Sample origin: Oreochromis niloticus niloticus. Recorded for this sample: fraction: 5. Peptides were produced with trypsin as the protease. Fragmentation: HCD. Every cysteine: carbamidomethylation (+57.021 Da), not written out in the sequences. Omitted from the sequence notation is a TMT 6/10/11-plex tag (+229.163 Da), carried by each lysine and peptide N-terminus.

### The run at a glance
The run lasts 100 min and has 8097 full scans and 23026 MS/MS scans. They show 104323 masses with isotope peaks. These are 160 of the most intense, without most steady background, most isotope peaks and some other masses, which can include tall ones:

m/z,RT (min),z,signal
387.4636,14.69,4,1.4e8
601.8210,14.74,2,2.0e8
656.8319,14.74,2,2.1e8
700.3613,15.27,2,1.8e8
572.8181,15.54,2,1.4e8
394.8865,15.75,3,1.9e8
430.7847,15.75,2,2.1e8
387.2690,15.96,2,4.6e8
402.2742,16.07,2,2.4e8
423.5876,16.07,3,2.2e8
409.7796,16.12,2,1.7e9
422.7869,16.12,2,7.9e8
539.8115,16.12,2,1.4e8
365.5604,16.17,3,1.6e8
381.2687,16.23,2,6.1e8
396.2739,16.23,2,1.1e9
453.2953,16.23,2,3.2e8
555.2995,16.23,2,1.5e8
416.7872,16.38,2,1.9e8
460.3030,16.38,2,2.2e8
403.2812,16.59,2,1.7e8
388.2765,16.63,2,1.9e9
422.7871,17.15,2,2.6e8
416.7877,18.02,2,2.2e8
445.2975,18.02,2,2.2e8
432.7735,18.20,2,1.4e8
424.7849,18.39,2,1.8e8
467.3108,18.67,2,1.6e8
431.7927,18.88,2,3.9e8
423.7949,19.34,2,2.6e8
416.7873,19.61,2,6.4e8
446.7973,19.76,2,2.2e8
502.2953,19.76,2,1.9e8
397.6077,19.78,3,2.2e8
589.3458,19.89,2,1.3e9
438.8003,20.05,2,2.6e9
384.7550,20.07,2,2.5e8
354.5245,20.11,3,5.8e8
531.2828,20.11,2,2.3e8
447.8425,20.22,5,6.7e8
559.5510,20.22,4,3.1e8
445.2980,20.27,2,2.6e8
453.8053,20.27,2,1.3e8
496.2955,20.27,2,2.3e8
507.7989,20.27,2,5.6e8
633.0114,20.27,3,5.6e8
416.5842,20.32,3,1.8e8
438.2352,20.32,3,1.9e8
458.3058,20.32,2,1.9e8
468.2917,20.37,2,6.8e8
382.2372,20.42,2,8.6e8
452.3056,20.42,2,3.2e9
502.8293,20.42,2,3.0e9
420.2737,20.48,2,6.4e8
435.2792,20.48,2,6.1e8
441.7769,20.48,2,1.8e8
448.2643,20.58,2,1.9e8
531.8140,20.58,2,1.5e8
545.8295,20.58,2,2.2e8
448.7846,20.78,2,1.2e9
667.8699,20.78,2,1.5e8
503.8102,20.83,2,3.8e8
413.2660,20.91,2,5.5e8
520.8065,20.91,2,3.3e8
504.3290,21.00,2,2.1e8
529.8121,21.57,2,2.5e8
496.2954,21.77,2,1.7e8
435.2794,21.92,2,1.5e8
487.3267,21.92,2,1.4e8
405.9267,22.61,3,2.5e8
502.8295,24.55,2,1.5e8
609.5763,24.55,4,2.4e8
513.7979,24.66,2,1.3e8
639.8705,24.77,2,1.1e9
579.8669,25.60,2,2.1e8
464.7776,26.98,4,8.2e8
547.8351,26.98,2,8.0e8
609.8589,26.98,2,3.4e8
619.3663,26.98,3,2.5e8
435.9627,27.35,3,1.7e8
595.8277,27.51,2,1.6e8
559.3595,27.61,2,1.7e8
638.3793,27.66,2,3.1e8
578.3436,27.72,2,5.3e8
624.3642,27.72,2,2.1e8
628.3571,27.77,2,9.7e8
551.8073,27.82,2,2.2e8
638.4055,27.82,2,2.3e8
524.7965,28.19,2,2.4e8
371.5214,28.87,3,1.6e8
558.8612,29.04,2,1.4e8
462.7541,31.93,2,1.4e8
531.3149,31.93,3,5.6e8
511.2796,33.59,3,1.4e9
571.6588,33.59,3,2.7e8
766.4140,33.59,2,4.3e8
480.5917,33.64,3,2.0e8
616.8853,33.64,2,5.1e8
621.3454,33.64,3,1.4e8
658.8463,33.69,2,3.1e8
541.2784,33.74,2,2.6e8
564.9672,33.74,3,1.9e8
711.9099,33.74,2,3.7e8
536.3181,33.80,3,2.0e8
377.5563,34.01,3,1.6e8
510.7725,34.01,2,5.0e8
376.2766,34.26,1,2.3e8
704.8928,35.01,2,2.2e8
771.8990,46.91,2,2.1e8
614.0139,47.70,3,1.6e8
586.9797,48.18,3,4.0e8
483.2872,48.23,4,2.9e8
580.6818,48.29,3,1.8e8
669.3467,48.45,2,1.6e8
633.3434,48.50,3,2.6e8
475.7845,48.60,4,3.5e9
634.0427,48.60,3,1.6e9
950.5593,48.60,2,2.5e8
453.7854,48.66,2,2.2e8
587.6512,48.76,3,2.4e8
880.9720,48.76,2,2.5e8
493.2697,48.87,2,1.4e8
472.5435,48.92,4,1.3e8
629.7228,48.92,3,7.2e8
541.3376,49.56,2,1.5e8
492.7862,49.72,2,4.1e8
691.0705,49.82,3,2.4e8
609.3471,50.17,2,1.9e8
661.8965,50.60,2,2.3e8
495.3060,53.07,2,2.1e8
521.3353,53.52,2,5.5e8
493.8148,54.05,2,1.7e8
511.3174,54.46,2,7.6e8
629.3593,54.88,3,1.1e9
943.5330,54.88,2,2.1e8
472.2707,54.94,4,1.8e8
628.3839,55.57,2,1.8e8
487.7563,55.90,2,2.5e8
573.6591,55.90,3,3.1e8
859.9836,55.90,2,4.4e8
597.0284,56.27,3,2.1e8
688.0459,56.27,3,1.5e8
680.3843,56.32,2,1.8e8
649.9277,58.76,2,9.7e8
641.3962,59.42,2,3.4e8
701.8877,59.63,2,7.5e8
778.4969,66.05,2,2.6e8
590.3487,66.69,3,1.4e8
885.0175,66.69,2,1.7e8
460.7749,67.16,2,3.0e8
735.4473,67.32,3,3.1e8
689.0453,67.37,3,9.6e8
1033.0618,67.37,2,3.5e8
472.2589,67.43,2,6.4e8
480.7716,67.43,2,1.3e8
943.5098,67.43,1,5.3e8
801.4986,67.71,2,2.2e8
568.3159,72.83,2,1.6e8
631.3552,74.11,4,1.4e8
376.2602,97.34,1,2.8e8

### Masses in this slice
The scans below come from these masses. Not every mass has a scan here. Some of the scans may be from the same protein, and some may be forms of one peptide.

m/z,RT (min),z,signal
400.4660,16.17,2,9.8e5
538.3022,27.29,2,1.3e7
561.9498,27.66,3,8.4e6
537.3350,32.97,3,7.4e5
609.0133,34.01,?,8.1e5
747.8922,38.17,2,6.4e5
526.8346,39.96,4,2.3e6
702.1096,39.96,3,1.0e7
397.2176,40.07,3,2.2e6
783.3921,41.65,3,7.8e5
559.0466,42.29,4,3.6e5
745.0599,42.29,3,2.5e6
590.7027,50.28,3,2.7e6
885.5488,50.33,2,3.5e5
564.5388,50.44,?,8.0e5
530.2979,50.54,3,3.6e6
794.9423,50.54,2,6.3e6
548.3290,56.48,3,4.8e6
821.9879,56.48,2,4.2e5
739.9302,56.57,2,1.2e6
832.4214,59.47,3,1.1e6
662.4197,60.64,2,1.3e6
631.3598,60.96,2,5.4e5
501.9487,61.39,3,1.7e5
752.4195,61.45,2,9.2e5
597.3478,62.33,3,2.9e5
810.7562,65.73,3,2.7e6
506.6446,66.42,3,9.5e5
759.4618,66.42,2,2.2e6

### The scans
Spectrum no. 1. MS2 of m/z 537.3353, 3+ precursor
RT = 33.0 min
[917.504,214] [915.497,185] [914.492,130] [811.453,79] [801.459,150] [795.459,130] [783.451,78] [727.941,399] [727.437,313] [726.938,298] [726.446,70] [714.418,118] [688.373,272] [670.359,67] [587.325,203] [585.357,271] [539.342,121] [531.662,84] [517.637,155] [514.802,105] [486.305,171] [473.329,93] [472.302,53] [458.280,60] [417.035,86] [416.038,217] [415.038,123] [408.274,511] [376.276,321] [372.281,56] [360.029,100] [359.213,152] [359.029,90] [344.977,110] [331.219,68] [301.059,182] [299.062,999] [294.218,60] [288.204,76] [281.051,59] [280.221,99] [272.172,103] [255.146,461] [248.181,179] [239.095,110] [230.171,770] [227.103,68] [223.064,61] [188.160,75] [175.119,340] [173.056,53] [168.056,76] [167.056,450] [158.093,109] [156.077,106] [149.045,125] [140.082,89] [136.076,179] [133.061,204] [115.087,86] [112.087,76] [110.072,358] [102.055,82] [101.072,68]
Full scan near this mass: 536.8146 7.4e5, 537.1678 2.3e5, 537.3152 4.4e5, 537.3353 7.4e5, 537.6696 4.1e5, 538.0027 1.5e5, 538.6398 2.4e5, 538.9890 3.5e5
Matched peaks: 376.28 (y1 +K), 539.34 (y2 +Y), 795.46 (y4 +QQ), 294.22 (b1^2 +K), 408.27 (b3^2 +LD), 472.30 (b4^2 +Q), 531.66 (parent-17^3), 101.07 (immonium Q), 136.08 (immonium Y), 230.17 (tag ion)
What it could be:
- KLDQQYK [probable, 90%]

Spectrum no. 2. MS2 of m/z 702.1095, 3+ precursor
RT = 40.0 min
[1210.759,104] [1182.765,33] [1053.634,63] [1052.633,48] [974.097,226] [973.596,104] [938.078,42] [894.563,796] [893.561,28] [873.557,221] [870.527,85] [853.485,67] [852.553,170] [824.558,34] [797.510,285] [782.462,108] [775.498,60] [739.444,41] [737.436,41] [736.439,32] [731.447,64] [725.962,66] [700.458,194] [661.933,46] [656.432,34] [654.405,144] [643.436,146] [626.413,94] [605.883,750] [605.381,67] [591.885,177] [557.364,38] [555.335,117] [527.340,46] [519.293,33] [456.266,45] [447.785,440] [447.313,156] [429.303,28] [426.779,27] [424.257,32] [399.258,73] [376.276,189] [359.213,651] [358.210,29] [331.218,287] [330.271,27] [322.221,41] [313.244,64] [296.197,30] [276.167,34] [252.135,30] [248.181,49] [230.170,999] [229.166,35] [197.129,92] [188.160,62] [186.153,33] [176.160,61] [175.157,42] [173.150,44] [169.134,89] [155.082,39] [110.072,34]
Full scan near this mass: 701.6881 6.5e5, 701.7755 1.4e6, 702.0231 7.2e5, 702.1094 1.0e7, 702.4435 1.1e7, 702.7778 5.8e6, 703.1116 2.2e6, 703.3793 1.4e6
Matched peaks: 376.28 (y1 +K), 447.31 (y2 +A), 643.44 (y4 +PV), 322.22 (y4^2), 700.46 (y5 +G), 797.51 (y6 +P), 399.26 (y6^2), 894.56 (y7 +P), 447.79 (y7^2), 626.41 (y8^2 +K), 661.93 (y9^2 +A), 725.96 (y10^2 +Q), 775.50 (y11^2 +V), 873.56 (y13^2 +PV), 359.21 (b1 +E), 456.27 (b2 +P), 555.34 (b3 +V), 654.41 (b4 +V), 782.46 (b5 +Q), 1210.76 (b7 +AK), 605.88 (b7^2), 731.45 (b10^2 +PPG), 429.30 (y2-18), 331.22 (a1), 527.34 (a3), 1182.77 (a7), 155.08 (internal PG), 169.13 (internal PV-28), 197.13 (internal PV), 252.14 (internal PPG), 296.20 (internal PVV), 424.26 (internal PVVQ), 519.29 (internal PPGPVA), 557.36 (internal QAK), 656.43 (internal VQAK), 852.55 (internal PVVQAK), 230.17 (tag ion)
What it could be:
- EPVVQAKPPGPVAK [secure, 99%]

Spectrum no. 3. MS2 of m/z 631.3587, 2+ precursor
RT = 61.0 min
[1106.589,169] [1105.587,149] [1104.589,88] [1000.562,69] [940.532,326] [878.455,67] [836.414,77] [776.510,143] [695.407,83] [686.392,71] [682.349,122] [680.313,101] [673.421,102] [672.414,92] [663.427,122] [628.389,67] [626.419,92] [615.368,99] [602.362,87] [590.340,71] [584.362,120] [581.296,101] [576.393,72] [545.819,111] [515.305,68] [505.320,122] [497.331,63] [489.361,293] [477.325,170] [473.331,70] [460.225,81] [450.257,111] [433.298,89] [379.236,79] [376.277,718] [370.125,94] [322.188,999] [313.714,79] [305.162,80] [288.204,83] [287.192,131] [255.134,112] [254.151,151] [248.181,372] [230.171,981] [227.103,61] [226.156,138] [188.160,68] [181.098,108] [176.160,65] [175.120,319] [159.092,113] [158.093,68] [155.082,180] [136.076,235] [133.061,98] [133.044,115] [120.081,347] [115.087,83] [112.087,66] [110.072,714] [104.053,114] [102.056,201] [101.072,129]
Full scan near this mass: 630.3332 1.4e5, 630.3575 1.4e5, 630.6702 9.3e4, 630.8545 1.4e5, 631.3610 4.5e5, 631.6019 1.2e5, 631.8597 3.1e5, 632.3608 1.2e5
Matched peaks: 175.12 (y1 +R), 322.19 (y2 +F), 287.19 (b1 +G), 497.33 (b3 +PL), 584.36 (b4 +S), 940.53 (b7 +LQD), 158.09 (y1-17), 305.16 (y2-17), 101.07 (immonium Q), 112.09 (immonium R-17), 120.08 (immonium F), 230.17 (tag ion)
What it could be:
- GPLSLQDFR [favoured, 75%]
- another sequence or form [outside chance, 25%]

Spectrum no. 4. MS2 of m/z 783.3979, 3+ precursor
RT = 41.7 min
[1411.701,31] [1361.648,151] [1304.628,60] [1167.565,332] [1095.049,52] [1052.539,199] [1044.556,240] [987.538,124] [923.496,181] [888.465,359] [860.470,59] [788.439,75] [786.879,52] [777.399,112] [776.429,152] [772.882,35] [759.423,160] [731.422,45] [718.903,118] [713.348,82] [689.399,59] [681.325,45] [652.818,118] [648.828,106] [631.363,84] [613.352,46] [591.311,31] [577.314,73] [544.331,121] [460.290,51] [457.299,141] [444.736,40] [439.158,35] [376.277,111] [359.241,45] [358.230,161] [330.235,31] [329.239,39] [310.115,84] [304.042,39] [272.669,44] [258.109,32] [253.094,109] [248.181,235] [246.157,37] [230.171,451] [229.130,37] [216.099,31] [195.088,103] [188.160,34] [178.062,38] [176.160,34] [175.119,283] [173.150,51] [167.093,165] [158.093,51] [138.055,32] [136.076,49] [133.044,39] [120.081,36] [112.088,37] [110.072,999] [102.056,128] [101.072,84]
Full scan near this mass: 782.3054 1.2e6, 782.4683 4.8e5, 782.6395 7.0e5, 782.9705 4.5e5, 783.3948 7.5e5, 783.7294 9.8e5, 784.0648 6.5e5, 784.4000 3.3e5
Matched peaks: 175.12 (y1 +R), 246.16 (y2 +A), 359.24 (y3 +L), 460.29 (y4 +T), 689.40 (y6 +TQ), 776.43 (y7 +S), 923.50 (y8 +F), 1052.54 (y9 +E), 1167.57 (y10 +D), 1304.63 (y11 +H), 652.82 (y11^2), 1361.65 (y12 +G), 681.33 (y12^2), 358.23 (b1 +Q), 457.30 (b2 +V), 544.33 (b3 +S), 631.36 (b4 +S), 759.42 (b5 +Q), 888.47 (b6 +E), 987.54 (b7 +V), 1044.56 (b8 +G), 591.31 (b9^2 +H), 648.83 (b10^2 +D), 713.35 (b11^2 +E), 786.88 (b12^2 +F), 158.09 (y1-17), 229.13 (y2-17), 613.35 (b4-18), 330.24 (a1), 731.42 (a5), 860.47 (a6), 777.40 (parent-18^3), 167.09 (internal GH-28), 195.09 (internal GH), 216.10 (internal SQ), 253.09 (internal HD), 258.11 (internal QE), 310.12 (internal GHD), 439.16 (internal GHDE), 101.07 (immonium Q), 102.06 (immonium E), 110.07 (immonium H), 112.09 (immonium R-17), 120.08 (immonium F), 230.17 (tag ion)
What it could be:
- QVSSQEVGHDEFSTQTLAR [secure, 99%]

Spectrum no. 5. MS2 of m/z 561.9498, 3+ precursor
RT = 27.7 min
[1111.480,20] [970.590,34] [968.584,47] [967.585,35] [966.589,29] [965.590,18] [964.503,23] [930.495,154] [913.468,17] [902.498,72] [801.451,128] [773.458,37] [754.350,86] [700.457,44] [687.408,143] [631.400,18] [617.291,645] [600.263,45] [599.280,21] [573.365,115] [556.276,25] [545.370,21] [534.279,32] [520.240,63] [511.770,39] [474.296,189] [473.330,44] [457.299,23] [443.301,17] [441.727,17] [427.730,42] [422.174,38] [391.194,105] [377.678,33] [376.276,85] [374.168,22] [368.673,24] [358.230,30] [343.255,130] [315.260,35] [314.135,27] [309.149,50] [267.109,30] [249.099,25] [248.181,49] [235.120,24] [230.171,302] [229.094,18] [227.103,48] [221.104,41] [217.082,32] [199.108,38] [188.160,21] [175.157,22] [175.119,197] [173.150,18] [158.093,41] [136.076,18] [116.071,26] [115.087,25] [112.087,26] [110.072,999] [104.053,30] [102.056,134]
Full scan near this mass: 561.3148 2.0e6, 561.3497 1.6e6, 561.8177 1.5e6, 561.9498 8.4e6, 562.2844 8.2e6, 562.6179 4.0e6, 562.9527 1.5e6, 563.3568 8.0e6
Matched peaks: 175.12 (y1 +R), 391.19 (y3 +SE), 520.24 (y4 +E), 617.29 (y5 +P), 309.15 (y5^2), 754.35 (y6 +H), 377.68 (y6^2), 1111.48 (y9 +NNE), 343.26 (b1 +L), 474.30 (b2 +M), 573.37 (b3 +V), 687.41 (b4 +N), 801.45 (b5 +N), 930.50 (b6 +E), 534.28 (b7^2 +H), 158.09 (y1-17), 374.17 (y3-17), 599.28 (y5-18), 600.26 (y5-17), 368.67 (y6-18^2), 913.47 (b6-17), 315.26 (a1), 545.37 (a3), 773.46 (a5), 902.50 (a6), 556.28 (parent-17^3), 199.11 (internal PE-28), 217.08 (internal ES), 227.10 (internal PE), 229.09 (internal NN), 235.12 (internal HP), 249.10 (internal EH-18), 267.11 (internal EH), 314.14 (internal PES), 102.06 (immonium E), 104.05 (immonium M), 110.07 (immonium H), 112.09 (immonium R-17), 230.17 (tag ion)
What it could be:
- LMVNNEHPESER [secure, 99%]

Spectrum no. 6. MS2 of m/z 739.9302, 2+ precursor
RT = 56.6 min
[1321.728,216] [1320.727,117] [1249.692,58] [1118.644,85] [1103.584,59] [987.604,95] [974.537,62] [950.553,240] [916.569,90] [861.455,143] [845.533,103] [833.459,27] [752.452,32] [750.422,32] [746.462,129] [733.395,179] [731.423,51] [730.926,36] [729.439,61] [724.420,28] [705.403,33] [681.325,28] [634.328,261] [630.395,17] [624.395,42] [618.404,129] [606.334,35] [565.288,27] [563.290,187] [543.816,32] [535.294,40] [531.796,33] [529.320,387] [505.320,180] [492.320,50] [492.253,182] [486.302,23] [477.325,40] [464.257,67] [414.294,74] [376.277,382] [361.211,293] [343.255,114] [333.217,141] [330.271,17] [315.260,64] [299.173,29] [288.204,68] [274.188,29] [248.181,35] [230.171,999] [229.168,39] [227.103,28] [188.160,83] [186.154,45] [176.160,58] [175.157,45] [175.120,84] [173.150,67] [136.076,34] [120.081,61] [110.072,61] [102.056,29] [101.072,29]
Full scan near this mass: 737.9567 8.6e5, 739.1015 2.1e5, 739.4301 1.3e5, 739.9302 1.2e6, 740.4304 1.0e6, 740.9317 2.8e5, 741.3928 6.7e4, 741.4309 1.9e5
Matched peaks: 376.28 (y1 +K), 505.32 (y2 +E), 618.40 (y3 +I), 746.46 (y4 +Q), 845.53 (y5 +V), 916.57 (y6 +A), 987.60 (y7 +A), 1118.64 (y8 +M), 361.21 (b1 +M), 492.25 (b2 +M), 563.29 (b3 +A), 634.33 (b4 +A), 733.40 (b5 +V), 861.46 (b6 +Q), 974.54 (b7 +I), 1103.58 (b8 +E), 729.44 (y4-17), 333.22 (a1), 464.26 (a2), 535.29 (a3), 606.33 (a4), 705.40 (a5), 833.46 (a6), 730.93 (parent-18^2), 731.42 (parent-17^2), 299.17 (internal AVQ), 101.07 (immonium Q), 102.06 (immonium E), 230.17 (tag ion)
What it could be:
- MMAAVQIEK [secure, 99%]

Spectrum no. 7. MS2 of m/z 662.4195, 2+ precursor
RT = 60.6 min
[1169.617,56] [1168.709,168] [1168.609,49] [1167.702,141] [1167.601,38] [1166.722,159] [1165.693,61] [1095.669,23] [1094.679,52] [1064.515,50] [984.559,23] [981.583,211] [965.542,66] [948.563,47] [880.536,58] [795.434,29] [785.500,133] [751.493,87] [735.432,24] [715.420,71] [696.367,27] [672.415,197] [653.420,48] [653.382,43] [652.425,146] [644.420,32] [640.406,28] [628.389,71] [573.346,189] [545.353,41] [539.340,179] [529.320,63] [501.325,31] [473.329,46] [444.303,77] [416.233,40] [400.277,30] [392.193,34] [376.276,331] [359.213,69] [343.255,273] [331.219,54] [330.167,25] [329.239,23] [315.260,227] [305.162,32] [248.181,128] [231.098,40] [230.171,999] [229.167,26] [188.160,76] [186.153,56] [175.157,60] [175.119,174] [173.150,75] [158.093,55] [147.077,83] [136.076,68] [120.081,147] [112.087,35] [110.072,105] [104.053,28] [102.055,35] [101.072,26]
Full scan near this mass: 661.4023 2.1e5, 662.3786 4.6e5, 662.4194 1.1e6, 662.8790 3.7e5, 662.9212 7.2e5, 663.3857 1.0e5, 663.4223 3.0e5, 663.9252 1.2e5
Matched peaks: 376.28 (y1 +K), 539.34 (y2 +Y), 652.43 (y3 +L), 751.49 (y4 +V), 880.54 (y5 +E), 981.58 (y6 +T), 343.26 (b1 +I), 444.30 (b2 +T), 573.35 (b3 +E), 672.42 (b4 +V), 785.50 (b5 +L), 948.56 (b6 +Y), 315.26 (a1), 545.35 (a3), 644.42 (a4), 653.42 (parent-18^2), 330.17 (internal TEV), 102.06 (immonium E), 136.08 (immonium Y), 230.17 (tag ion)
What it could be:
- ITEVLYK [secure, 99%]
Apparently also in the isolation window: EGLVSISSFR, charge 2, m/z 662.38; its peaks: 175.12 (y1), 416.23 (b2), 529.32 (b3), 628.39 (b4), 696.37 (y6), 715.42 (b5), 795.43 (y7), 965.54 (y9)

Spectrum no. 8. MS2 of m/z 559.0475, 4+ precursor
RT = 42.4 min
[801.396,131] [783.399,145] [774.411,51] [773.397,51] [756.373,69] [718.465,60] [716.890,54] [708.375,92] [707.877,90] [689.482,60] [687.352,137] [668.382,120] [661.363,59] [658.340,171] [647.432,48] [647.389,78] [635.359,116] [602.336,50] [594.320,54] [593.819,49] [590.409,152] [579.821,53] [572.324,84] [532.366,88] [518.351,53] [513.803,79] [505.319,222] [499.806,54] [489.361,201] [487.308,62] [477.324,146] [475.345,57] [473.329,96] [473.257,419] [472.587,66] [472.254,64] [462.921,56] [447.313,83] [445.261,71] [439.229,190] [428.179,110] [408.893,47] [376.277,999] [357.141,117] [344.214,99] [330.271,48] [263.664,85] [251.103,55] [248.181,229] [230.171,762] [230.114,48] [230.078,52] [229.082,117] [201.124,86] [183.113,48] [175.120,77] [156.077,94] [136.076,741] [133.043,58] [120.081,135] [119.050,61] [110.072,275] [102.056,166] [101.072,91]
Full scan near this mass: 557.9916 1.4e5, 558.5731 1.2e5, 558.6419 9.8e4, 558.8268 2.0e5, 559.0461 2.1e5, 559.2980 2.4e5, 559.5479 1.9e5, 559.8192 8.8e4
Matched peaks: 376.28 (y1 +K), 505.32 (y2 +E), 668.38 (y3 +Y), 635.36 (y6^2 +KED), 716.89 (y7^2 +Y), 344.21 (b1 +N), 473.26 (b2 +E), 572.32 (b3 +V), 687.35 (b4 +D), 801.40 (b5 +N), 661.36 (b7^2 +YK), 487.31 (y2-18), 708.38 (y7-17^2), 445.26 (a2), 773.40 (a5), 230.08 (internal DN), 602.34 (internal KED), 102.06 (immonium E), 136.08 (immonium Y), 230.17 (tag ion)
What it could be:
- NEVDNYKEDYEK [secure, 99%]

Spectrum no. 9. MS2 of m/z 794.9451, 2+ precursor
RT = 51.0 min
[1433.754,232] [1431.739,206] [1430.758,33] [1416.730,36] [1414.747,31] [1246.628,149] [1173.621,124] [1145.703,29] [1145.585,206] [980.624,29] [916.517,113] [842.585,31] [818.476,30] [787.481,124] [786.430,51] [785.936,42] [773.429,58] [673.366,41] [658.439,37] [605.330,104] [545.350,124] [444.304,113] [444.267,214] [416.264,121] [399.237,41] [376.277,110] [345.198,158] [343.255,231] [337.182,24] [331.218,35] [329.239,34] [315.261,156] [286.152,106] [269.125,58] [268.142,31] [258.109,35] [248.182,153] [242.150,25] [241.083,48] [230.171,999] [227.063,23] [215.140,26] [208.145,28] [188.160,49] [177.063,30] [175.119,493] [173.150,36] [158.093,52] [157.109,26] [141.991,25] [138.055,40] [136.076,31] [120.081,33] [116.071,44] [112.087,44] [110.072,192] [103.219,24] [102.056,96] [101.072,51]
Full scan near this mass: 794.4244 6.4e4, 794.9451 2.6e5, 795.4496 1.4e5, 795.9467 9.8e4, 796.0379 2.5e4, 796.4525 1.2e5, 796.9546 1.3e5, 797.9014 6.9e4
Matched peaks: 175.12 (y1 +R), 416.26 (y3 +IQ), 673.37 (y5 +QE), 337.18 (y5^2), 1145.59 (y9), 1246.63 (y10 +T), 343.26 (b1 +L), 444.30 (b2 +T), 545.35 (b3 +T), 658.44 (b4 +L), 787.48 (b5 +E), 916.52 (b6 +E), 1173.62 (b8 +QE), 1414.75 (b10 +IQ), 157.11 (y1-18), 158.09 (y1-17), 286.15 (y2-17), 399.24 (y3-17), 315.26 (a1), 785.94 (parent-18^2), 786.43 (parent-17^2), 215.14 (internal TL), 242.15 (internal IQ), 258.11 (internal EQ), 101.07 (immonium Q), 102.06 (immonium E), 112.09 (immonium R-17), 230.17 (tag ion)
What it could be:
- LTTLEEQEIQR [secure, 99%]

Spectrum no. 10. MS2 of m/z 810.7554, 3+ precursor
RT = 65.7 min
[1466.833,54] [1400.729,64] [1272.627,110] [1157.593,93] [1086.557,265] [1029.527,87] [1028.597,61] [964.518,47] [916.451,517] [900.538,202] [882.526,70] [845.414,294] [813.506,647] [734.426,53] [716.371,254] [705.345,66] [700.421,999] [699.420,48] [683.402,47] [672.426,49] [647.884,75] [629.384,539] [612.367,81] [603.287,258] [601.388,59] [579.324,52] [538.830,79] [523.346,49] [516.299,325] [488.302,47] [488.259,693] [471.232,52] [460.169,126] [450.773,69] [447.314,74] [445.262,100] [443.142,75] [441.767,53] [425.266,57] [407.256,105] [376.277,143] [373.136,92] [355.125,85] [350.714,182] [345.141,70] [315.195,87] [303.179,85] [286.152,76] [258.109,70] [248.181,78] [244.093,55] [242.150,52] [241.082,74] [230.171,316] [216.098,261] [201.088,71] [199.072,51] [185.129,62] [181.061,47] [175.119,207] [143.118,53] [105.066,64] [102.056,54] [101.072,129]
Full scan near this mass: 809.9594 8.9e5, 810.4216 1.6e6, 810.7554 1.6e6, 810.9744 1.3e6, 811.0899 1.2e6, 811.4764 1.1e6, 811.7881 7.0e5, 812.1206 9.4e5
Matched peaks: 175.12 (y1 +R), 303.18 (y2 +Q), 488.26 (y4 +GQ), 603.29 (y5 +D), 716.37 (y6 +I), 845.41 (y7 +E), 916.45 (y8 +A), 1029.53 (y9 +L), 1086.56 (y10 +G), 1157.59 (y11 +A), 1272.63 (y12 +D), 445.26 (b2 +SQ), 516.30 (b3 +A), 629.38 (b4 +L), 700.42 (b5 +A), 813.51 (b6 +L), 900.54 (b7 +S), 1028.60 (b8 +Q), 1400.73 (b12), 286.15 (y2-17), 471.23 (y4-17), 882.53 (b7-18), 488.30 (a3), 601.39 (a4), 672.43 (a5), 185.13 (internal AL), 201.09 (internal AE), 216.10 (internal SQ), 242.15 (internal AGL), 244.09 (internal DAG), 258.11 (internal QE), 345.14 (internal SQE), 355.13 (internal QED-18), 373.14 (internal QED), 460.17 (internal SQED), 101.07 (immonium Q), 102.06 (immonium E), 230.17 (tag ion)
What it could be:
- SQALALSQEDAGLAEIDGQQR at M+1 [secure, 99%]

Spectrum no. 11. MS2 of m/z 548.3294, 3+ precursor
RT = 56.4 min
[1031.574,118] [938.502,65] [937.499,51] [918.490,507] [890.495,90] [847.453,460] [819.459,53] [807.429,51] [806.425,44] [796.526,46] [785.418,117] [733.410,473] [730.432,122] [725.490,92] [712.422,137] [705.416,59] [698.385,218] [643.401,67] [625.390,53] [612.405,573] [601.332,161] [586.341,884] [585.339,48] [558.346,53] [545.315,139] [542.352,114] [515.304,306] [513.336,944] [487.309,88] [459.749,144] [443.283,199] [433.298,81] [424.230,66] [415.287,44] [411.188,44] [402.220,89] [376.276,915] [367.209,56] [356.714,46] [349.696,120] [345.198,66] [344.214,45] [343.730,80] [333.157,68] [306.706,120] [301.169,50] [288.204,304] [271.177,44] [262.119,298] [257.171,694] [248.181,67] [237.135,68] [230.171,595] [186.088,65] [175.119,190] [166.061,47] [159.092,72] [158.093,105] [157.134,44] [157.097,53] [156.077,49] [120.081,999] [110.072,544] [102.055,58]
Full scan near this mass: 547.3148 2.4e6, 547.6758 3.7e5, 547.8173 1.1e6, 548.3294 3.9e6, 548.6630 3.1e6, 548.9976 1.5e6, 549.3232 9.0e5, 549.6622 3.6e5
Matched peaks: 376.28 (y1 +K), 513.34 (y2 +H), 257.17 (y2^2), 612.41 (y3 +V), 306.71 (y3^2), 725.49 (y4 +I), 796.53 (y5 +A), 345.20 (b1 +D), 402.22 (b2 +G), 515.30 (b3 +L), 586.34 (b4 +A), 733.41 (b5 +F), 847.45 (b6 +N), 918.49 (b7 +A), 1031.57 (b8 +I), 487.31 (a3), 558.35 (a4), 705.42 (a5), 819.46 (a6), 890.50 (a7), 158.09 (internal NA-28), 186.09 (internal NA), 237.14 (internal VH), 262.12 (internal FN), 333.16 (internal AFN), 110.07 (immonium H), 120.08 (immonium F), 230.17 (tag ion)
What it could be:
- DGLAFNAIVHK [secure, 99%]

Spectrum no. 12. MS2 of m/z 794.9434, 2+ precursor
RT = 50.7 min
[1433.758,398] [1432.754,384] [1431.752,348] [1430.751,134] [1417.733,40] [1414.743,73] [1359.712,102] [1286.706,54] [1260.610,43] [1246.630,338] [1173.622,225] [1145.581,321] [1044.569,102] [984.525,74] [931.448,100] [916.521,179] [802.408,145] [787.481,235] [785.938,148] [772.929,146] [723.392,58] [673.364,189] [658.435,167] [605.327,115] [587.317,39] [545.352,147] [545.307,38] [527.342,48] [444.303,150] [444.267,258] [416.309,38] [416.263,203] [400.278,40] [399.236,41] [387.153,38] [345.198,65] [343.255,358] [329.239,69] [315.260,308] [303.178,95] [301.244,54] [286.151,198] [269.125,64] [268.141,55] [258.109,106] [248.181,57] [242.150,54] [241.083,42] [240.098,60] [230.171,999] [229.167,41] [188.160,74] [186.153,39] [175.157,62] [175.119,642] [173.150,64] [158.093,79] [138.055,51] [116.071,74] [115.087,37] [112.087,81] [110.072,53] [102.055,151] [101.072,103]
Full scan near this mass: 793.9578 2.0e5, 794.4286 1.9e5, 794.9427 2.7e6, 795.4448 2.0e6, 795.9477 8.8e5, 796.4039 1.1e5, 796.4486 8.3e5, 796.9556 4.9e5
The same precursor as scan 9 and at about the same time. Shared peaks include scan 9's b5, b6, b8, y1, y3, y5, y9 and y10.
Matched peaks: 175.12 (y1 +R), 303.18 (y2 +Q), 416.26 (y3 +I), 545.31 (y4 +E), 673.36 (y5 +Q), 802.41 (y6 +E), 931.45 (y7 +E), 1145.58 (y9 +TL), 1246.63 (y10 +T), 343.26 (b1 +L), 444.30 (b2 +T), 545.35 (b3 +T), 658.44 (b4 +L), 787.48 (b5 +E), 916.52 (b6 +E), 1173.62 (b8 +QE), 1286.71 (b9 +I), 158.09 (y1-17), 286.15 (y2-17), 399.24 (y3-17), 527.34 (b3-18), 315.26 (a1), 416.31 (a2), 785.94 (parent-18^2), 240.10 (internal EQ-18), 242.15 (internal IQ), 258.11 (internal EQ), 387.15 (internal EEQ), 101.07 (immonium Q), 102.06 (immonium E), 112.09 (immonium R-17), 230.17 (tag ion)
What it could be:
- LTTLEEQEIQR [secure, 99%]

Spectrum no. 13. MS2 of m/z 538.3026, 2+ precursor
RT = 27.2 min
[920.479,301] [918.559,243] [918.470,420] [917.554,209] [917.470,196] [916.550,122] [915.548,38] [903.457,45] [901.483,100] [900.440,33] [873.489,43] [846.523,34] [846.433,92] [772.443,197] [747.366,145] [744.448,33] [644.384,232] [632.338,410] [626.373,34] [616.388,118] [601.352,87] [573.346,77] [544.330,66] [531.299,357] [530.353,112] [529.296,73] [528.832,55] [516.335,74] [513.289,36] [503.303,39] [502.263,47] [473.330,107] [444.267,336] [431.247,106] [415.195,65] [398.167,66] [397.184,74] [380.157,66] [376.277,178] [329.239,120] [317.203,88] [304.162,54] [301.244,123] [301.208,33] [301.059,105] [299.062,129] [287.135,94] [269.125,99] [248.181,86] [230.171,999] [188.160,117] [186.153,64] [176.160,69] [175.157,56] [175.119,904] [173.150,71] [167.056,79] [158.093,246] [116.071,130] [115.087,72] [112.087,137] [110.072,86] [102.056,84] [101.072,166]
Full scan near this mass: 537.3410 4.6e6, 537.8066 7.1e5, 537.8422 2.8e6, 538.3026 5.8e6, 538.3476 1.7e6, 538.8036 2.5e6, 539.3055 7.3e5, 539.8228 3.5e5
Matched peaks: 175.12 (y1 +R), 304.16 (y2 +E), 632.34 (y5 +SIQ), 747.37 (y6 +D), 329.24 (b1 +V), 444.27 (b2 +D), 531.30 (b3 +S), 644.38 (b4 +I), 772.44 (b5 +Q), 901.48 (b6 +E), 158.09 (y1-17), 287.14 (y2-17), 415.20 (y3-17), 513.29 (b3-18), 626.37 (b4-18), 301.24 (a1), 503.30 (a3), 616.39 (a4), 744.45 (a5), 873.49 (a6), 529.30 (parent-18^2), 101.07 (immonium Q), 102.06 (immonium E), 112.09 (immonium R-17), 230.17 (tag ion)
What it could be:
- VDSIQER [secure, 99%]

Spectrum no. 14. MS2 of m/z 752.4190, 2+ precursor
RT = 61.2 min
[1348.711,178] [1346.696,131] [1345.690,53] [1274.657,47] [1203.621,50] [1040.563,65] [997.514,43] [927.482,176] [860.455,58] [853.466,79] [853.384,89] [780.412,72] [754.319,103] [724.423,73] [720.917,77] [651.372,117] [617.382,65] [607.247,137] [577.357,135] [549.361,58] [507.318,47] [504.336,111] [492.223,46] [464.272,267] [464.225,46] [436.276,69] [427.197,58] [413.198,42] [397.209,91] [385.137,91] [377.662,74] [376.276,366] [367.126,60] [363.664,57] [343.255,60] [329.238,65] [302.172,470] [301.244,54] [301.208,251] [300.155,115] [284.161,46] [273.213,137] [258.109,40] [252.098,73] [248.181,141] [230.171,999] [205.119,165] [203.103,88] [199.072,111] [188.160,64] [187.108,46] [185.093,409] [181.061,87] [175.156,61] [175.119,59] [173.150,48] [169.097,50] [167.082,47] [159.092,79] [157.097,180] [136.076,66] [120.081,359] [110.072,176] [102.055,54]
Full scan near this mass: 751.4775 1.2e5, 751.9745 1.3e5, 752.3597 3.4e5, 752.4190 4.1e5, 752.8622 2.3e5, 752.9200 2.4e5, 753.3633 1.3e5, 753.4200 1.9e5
Matched peaks: 376.28 (y1 +K), 507.32 (y2 +M), 651.37 (y4 +GS), 780.41 (y5 +E), 927.48 (y6 +F), 1040.56 (y7 +I), 1203.62 (y8 +Y), 301.21 (b1 +A), 464.27 (b2 +Y), 577.36 (b3 +I), 724.42 (b4 +F), 853.47 (b5 +E), 997.51 (b7 +GS), 273.21 (a1), 436.28 (a2), 549.36 (a3), 102.06 (immonium E), 120.08 (immonium F), 136.08 (immonium Y), 230.17 (tag ion)
What it could be:
- AYIFEGSMK [secure, 99%]

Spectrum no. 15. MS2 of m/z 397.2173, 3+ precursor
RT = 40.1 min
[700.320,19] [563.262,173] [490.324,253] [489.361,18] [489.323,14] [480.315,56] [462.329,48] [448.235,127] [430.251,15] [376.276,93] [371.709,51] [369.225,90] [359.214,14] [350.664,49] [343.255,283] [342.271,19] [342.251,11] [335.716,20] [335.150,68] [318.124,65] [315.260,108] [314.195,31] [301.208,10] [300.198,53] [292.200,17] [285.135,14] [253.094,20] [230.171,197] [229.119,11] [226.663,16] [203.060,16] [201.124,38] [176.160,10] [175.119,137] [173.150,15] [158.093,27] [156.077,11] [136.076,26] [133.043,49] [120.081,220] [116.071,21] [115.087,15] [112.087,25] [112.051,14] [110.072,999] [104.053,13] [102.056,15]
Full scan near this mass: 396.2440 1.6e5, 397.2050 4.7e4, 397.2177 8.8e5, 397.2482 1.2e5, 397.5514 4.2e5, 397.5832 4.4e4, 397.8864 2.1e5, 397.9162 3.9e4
Matched peaks: 175.12 (y1 +R), 335.15 (y2 +C), 448.24 (y3 +I), 563.26 (y4 +D), 700.32 (y5 +H), 350.66 (y5^2), 343.26 (b1 +I), 490.32 (b2 +F), 314.20 (b3^2 +H), 371.71 (b4^2 +D), 158.09 (y1-17), 318.12 (y2-17), 315.26 (a1), 462.33 (a2), 201.12 (internal DI-28), 229.12 (internal DI), 253.09 (internal HD), 285.14 (internal FH), 110.07 (immonium H), 112.09 (immonium R-17), 120.08 (immonium F), 133.04 (immonium C(cam)), 230.17 (tag ion)
What it could be:
- IFHDICR [secure, 99%]

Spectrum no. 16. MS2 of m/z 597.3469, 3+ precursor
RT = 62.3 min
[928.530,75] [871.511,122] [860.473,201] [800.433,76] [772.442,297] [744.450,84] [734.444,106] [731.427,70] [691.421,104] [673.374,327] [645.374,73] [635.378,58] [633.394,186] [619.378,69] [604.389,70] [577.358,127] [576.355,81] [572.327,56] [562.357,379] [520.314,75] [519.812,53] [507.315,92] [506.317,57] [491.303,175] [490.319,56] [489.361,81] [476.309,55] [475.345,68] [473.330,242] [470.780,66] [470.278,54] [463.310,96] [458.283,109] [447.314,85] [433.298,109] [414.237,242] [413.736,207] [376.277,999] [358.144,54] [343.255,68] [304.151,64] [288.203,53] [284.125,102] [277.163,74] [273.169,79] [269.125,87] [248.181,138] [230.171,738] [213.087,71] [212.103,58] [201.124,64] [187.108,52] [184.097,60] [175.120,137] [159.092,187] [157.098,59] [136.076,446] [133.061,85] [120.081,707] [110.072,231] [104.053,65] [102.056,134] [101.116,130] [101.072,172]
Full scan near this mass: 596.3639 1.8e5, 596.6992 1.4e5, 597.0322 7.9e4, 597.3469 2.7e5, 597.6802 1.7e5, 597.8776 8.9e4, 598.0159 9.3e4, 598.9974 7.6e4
Matched peaks: 376.28 (y1 +K), 562.36 (y2 +W), 633.39 (y3 +A), 734.44 (y4 +T), 343.26 (b1 +L), 458.28 (b2 +D), 572.33 (b3 +N), 673.37 (b4 +T), 772.44 (b5 +V), 871.51 (b6 +V), 928.53 (b7 +G), 273.17 (y2-17^2), 645.37 (a4), 744.45 (a5), 414.24 (internal NTVV), 101.07 (immonium Q), 159.09 (immonium W), 230.17 (tag ion)
What it could be:
- LDNTVVGQTAWK [secure, 99%]

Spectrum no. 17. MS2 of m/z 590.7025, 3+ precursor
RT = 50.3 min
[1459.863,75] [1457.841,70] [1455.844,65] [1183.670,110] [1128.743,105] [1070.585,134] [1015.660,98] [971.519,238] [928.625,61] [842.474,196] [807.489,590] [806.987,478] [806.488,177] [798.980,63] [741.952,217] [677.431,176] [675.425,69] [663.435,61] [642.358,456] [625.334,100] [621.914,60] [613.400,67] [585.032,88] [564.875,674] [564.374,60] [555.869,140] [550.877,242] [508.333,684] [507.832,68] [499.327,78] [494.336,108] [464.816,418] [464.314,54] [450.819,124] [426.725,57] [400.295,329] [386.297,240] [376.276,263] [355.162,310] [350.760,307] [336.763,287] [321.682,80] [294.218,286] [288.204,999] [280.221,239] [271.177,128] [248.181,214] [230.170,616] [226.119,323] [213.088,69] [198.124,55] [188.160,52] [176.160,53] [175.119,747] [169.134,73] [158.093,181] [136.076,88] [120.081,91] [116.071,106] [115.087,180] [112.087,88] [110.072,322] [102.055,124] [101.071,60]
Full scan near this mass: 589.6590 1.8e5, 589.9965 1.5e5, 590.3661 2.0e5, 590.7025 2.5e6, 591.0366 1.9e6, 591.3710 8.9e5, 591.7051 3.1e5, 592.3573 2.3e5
Matched peaks: 175.12 (y1 +R), 288.20 (y2 +I), 642.36 (y5 +PQE), 321.68 (y5^2), 842.47 (y7 +SL), 971.52 (y8 +E), 1070.59 (y9 +V), 1183.67 (y10 +L), 294.22 (b1^2 +K), 350.76 (b2^2 +L), 400.30 (b3^2 +V), 928.63 (b4 +E), 464.82 (b4^2), 1015.66 (b5 +S), 508.33 (b5^2), 1128.74 (b6 +L), 564.88 (b6^2), 613.40 (b7^2 +P), 677.43 (b8^2 +Q), 741.95 (b9^2 +E), 158.09 (y1-17), 271.18 (y2-17), 625.33 (y5-17), 499.33 (b5-18^2), 555.87 (b6-18^2), 585.03 (parent-17^3), 198.12 (internal PQ-28), 226.12 (internal PQ), 355.16 (internal PQE), 101.07 (immonium Q), 102.06 (immonium E), 112.09 (immonium R-17), 230.17 (tag ion)
What it could be:
- KLVESLPQEIR [secure, 99%]

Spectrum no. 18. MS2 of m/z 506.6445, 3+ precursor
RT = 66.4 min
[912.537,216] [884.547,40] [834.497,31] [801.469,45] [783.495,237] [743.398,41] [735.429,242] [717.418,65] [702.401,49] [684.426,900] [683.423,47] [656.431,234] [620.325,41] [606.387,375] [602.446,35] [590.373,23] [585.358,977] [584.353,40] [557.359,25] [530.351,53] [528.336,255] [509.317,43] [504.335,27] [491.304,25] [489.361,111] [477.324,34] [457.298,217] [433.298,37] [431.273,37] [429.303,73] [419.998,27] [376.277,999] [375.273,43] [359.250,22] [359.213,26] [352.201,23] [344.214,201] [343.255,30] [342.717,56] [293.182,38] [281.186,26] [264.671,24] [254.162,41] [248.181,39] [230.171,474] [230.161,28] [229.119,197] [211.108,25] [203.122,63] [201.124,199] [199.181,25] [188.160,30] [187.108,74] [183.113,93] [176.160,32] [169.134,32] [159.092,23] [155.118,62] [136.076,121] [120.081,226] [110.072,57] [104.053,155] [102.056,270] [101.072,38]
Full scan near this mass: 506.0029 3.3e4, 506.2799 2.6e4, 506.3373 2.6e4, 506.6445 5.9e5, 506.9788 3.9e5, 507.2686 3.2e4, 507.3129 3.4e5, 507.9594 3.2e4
Matched peaks: 376.28 (y1 +K), 254.16 (y2^2 +M), 606.39 (y3 +V), 735.43 (y4 +E), 834.50 (y5 +V), 344.21 (b1 +N), 457.30 (b2 +I), 528.34 (b3 +A), 585.36 (b4 +G), 684.43 (b5 +V), 783.50 (b6 +V), 912.54 (b7 +E), 359.25 (y1-17), 717.42 (y4-18), 359.21 (y4-18^2), 429.30 (a2), 557.36 (a4), 656.43 (a5), 884.55 (a7), 201.12 (internal VE-28), 211.11 (internal VE-18), 229.12 (internal VE), 102.06 (immonium E), 104.05 (immonium M), 230.17 (tag ion)
What it could be:
- NIAGVVEVMK [secure, 99%]

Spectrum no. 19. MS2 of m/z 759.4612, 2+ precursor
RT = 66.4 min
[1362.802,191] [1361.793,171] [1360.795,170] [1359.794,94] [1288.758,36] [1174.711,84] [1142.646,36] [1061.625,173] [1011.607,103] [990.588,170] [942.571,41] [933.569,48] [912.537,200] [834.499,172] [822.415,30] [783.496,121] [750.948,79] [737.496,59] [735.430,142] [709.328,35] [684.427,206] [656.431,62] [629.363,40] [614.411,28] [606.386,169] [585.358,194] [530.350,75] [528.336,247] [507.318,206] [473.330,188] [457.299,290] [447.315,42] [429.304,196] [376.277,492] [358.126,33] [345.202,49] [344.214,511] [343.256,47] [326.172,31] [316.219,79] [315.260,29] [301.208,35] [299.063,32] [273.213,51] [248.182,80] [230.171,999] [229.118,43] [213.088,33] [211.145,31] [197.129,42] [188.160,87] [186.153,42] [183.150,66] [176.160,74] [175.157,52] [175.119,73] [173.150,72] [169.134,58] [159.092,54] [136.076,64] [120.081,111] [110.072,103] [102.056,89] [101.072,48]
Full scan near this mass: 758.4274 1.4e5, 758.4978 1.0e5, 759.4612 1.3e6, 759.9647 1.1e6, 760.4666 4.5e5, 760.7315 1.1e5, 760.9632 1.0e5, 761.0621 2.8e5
Same neutral mass as scan 18, at another charge and at about the same time. Shared peaks include scan 18's b4, b5, b6, b7, y1, y3, y4 and y5.
Matched peaks: 376.28 (y1 +K), 507.32 (y2 +M), 606.39 (y3 +V), 735.43 (y4 +E), 834.50 (y5 +V), 933.57 (y6 +V), 990.59 (y7 +G), 1061.63 (y8 +A), 1174.71 (y9 +I), 344.21 (b1 +N), 457.30 (b2 +I), 528.34 (b3 +A), 585.36 (b4 +G), 684.43 (b5 +V), 783.50 (b6 +V), 912.54 (b7 +E), 1011.61 (b8 +V), 1142.65 (b9 +M), 316.22 (a1), 429.30 (a2), 656.43 (a5), 750.95 (parent-17^2), 229.12 (internal VE), 102.06 (immonium E), 230.17 (tag ion)
What it could be:
- NIAGVVEVMK [secure, 99%]

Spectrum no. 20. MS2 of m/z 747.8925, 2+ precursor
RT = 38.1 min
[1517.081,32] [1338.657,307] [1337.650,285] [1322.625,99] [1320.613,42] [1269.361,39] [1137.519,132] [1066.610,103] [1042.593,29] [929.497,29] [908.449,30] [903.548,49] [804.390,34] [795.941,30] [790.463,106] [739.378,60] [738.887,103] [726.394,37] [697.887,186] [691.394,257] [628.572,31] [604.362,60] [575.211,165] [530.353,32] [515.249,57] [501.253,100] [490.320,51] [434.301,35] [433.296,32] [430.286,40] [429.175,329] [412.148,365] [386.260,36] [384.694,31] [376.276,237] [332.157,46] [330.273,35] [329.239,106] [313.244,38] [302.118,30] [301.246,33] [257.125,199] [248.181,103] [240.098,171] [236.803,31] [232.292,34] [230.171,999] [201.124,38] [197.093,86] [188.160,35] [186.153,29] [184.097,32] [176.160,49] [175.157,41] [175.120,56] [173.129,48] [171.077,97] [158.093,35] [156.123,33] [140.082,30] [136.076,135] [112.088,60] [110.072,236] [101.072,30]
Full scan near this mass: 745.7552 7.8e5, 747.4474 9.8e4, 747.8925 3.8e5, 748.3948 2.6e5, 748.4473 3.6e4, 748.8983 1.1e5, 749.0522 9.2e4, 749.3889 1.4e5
Matched peaks: no ion series assigned
What it could be: no confident match

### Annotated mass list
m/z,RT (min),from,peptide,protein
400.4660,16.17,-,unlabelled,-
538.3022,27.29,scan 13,VDSIQER,SPTBN2
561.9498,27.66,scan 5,LMVNNEHPESER,SPTBN2
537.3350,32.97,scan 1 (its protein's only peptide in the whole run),KLDQQYK,SUDS3 (rests on one peptide)
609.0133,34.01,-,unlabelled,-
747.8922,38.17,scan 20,unlabelled,-
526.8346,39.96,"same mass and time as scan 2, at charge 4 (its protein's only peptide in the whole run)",EPVVQAKPPGPVAK,NDUFB6 (rests on one peptide)
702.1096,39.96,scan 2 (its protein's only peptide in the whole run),EPVVQAKPPGPVAK,NDUFB6 (rests on one peptide)
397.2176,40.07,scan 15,IFHDICR,LRPPRC
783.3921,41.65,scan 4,QVSSQEVGHDEFSTQTLAR,SPTBN2
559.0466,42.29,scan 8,NEVDNYKEDYEK,SPTBN2
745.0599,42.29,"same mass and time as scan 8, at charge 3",NEVDNYKEDYEK,SPTBN2
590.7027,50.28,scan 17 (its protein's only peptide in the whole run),KLVESLPQEIR,MRPL12 (rests on one peptide)
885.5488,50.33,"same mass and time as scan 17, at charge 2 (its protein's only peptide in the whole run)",KLVESLPQEIR,MRPL12 (rests on one peptide)
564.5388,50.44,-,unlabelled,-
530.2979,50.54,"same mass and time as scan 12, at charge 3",LTTLEEQEIQR,SPTBN2
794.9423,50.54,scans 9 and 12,LTTLEEQEIQR,SPTBN2
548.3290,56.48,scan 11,DGLAFNAIVHK,SPTBN2
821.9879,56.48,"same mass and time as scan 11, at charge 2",DGLAFNAIVHK,SPTBN2
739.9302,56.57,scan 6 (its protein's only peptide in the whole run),MMAAVQIEK,NDUFB5 (rests on one peptide)
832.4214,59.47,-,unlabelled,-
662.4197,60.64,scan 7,ITEVLYK,LRPPRC
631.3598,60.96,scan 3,GPLSLQDFR (uncertain),"PKN1, if the peptide is right"
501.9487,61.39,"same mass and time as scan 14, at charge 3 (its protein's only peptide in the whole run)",AYIFEGSMK,VMA21 (rests on one peptide)
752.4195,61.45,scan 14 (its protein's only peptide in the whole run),AYIFEGSMK,VMA21 (rests on one peptide)
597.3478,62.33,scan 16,LDNTVVGQTAWK,PKN1
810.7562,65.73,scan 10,SQALALSQEDAGLAEIDGQQR at M+1,SPTBN2
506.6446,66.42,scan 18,NIAGVVEVMK,LRPPRC
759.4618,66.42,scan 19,NIAGVVEVMK,LRPPRC

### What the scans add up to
- Scans 4, 5, 8, 9, 10, 11, 12 and 13: 7 peptides of Spectrin beta chain (SPTBN2, A0A669F186). These scans cover residues 239-249, 800-818, 1143-1154, 1284-1290, 1475-1495, 1690-1701 and 2112-2122 of its 2383 residues.
- Scans 7, 15, 18 and 19: 3 peptides of Leucine rich pentatricopeptide repeat containing (LRPPRC, I3IX21). These scans cover residues 168-174, 517-526 and 623-629 of its 1470 residues.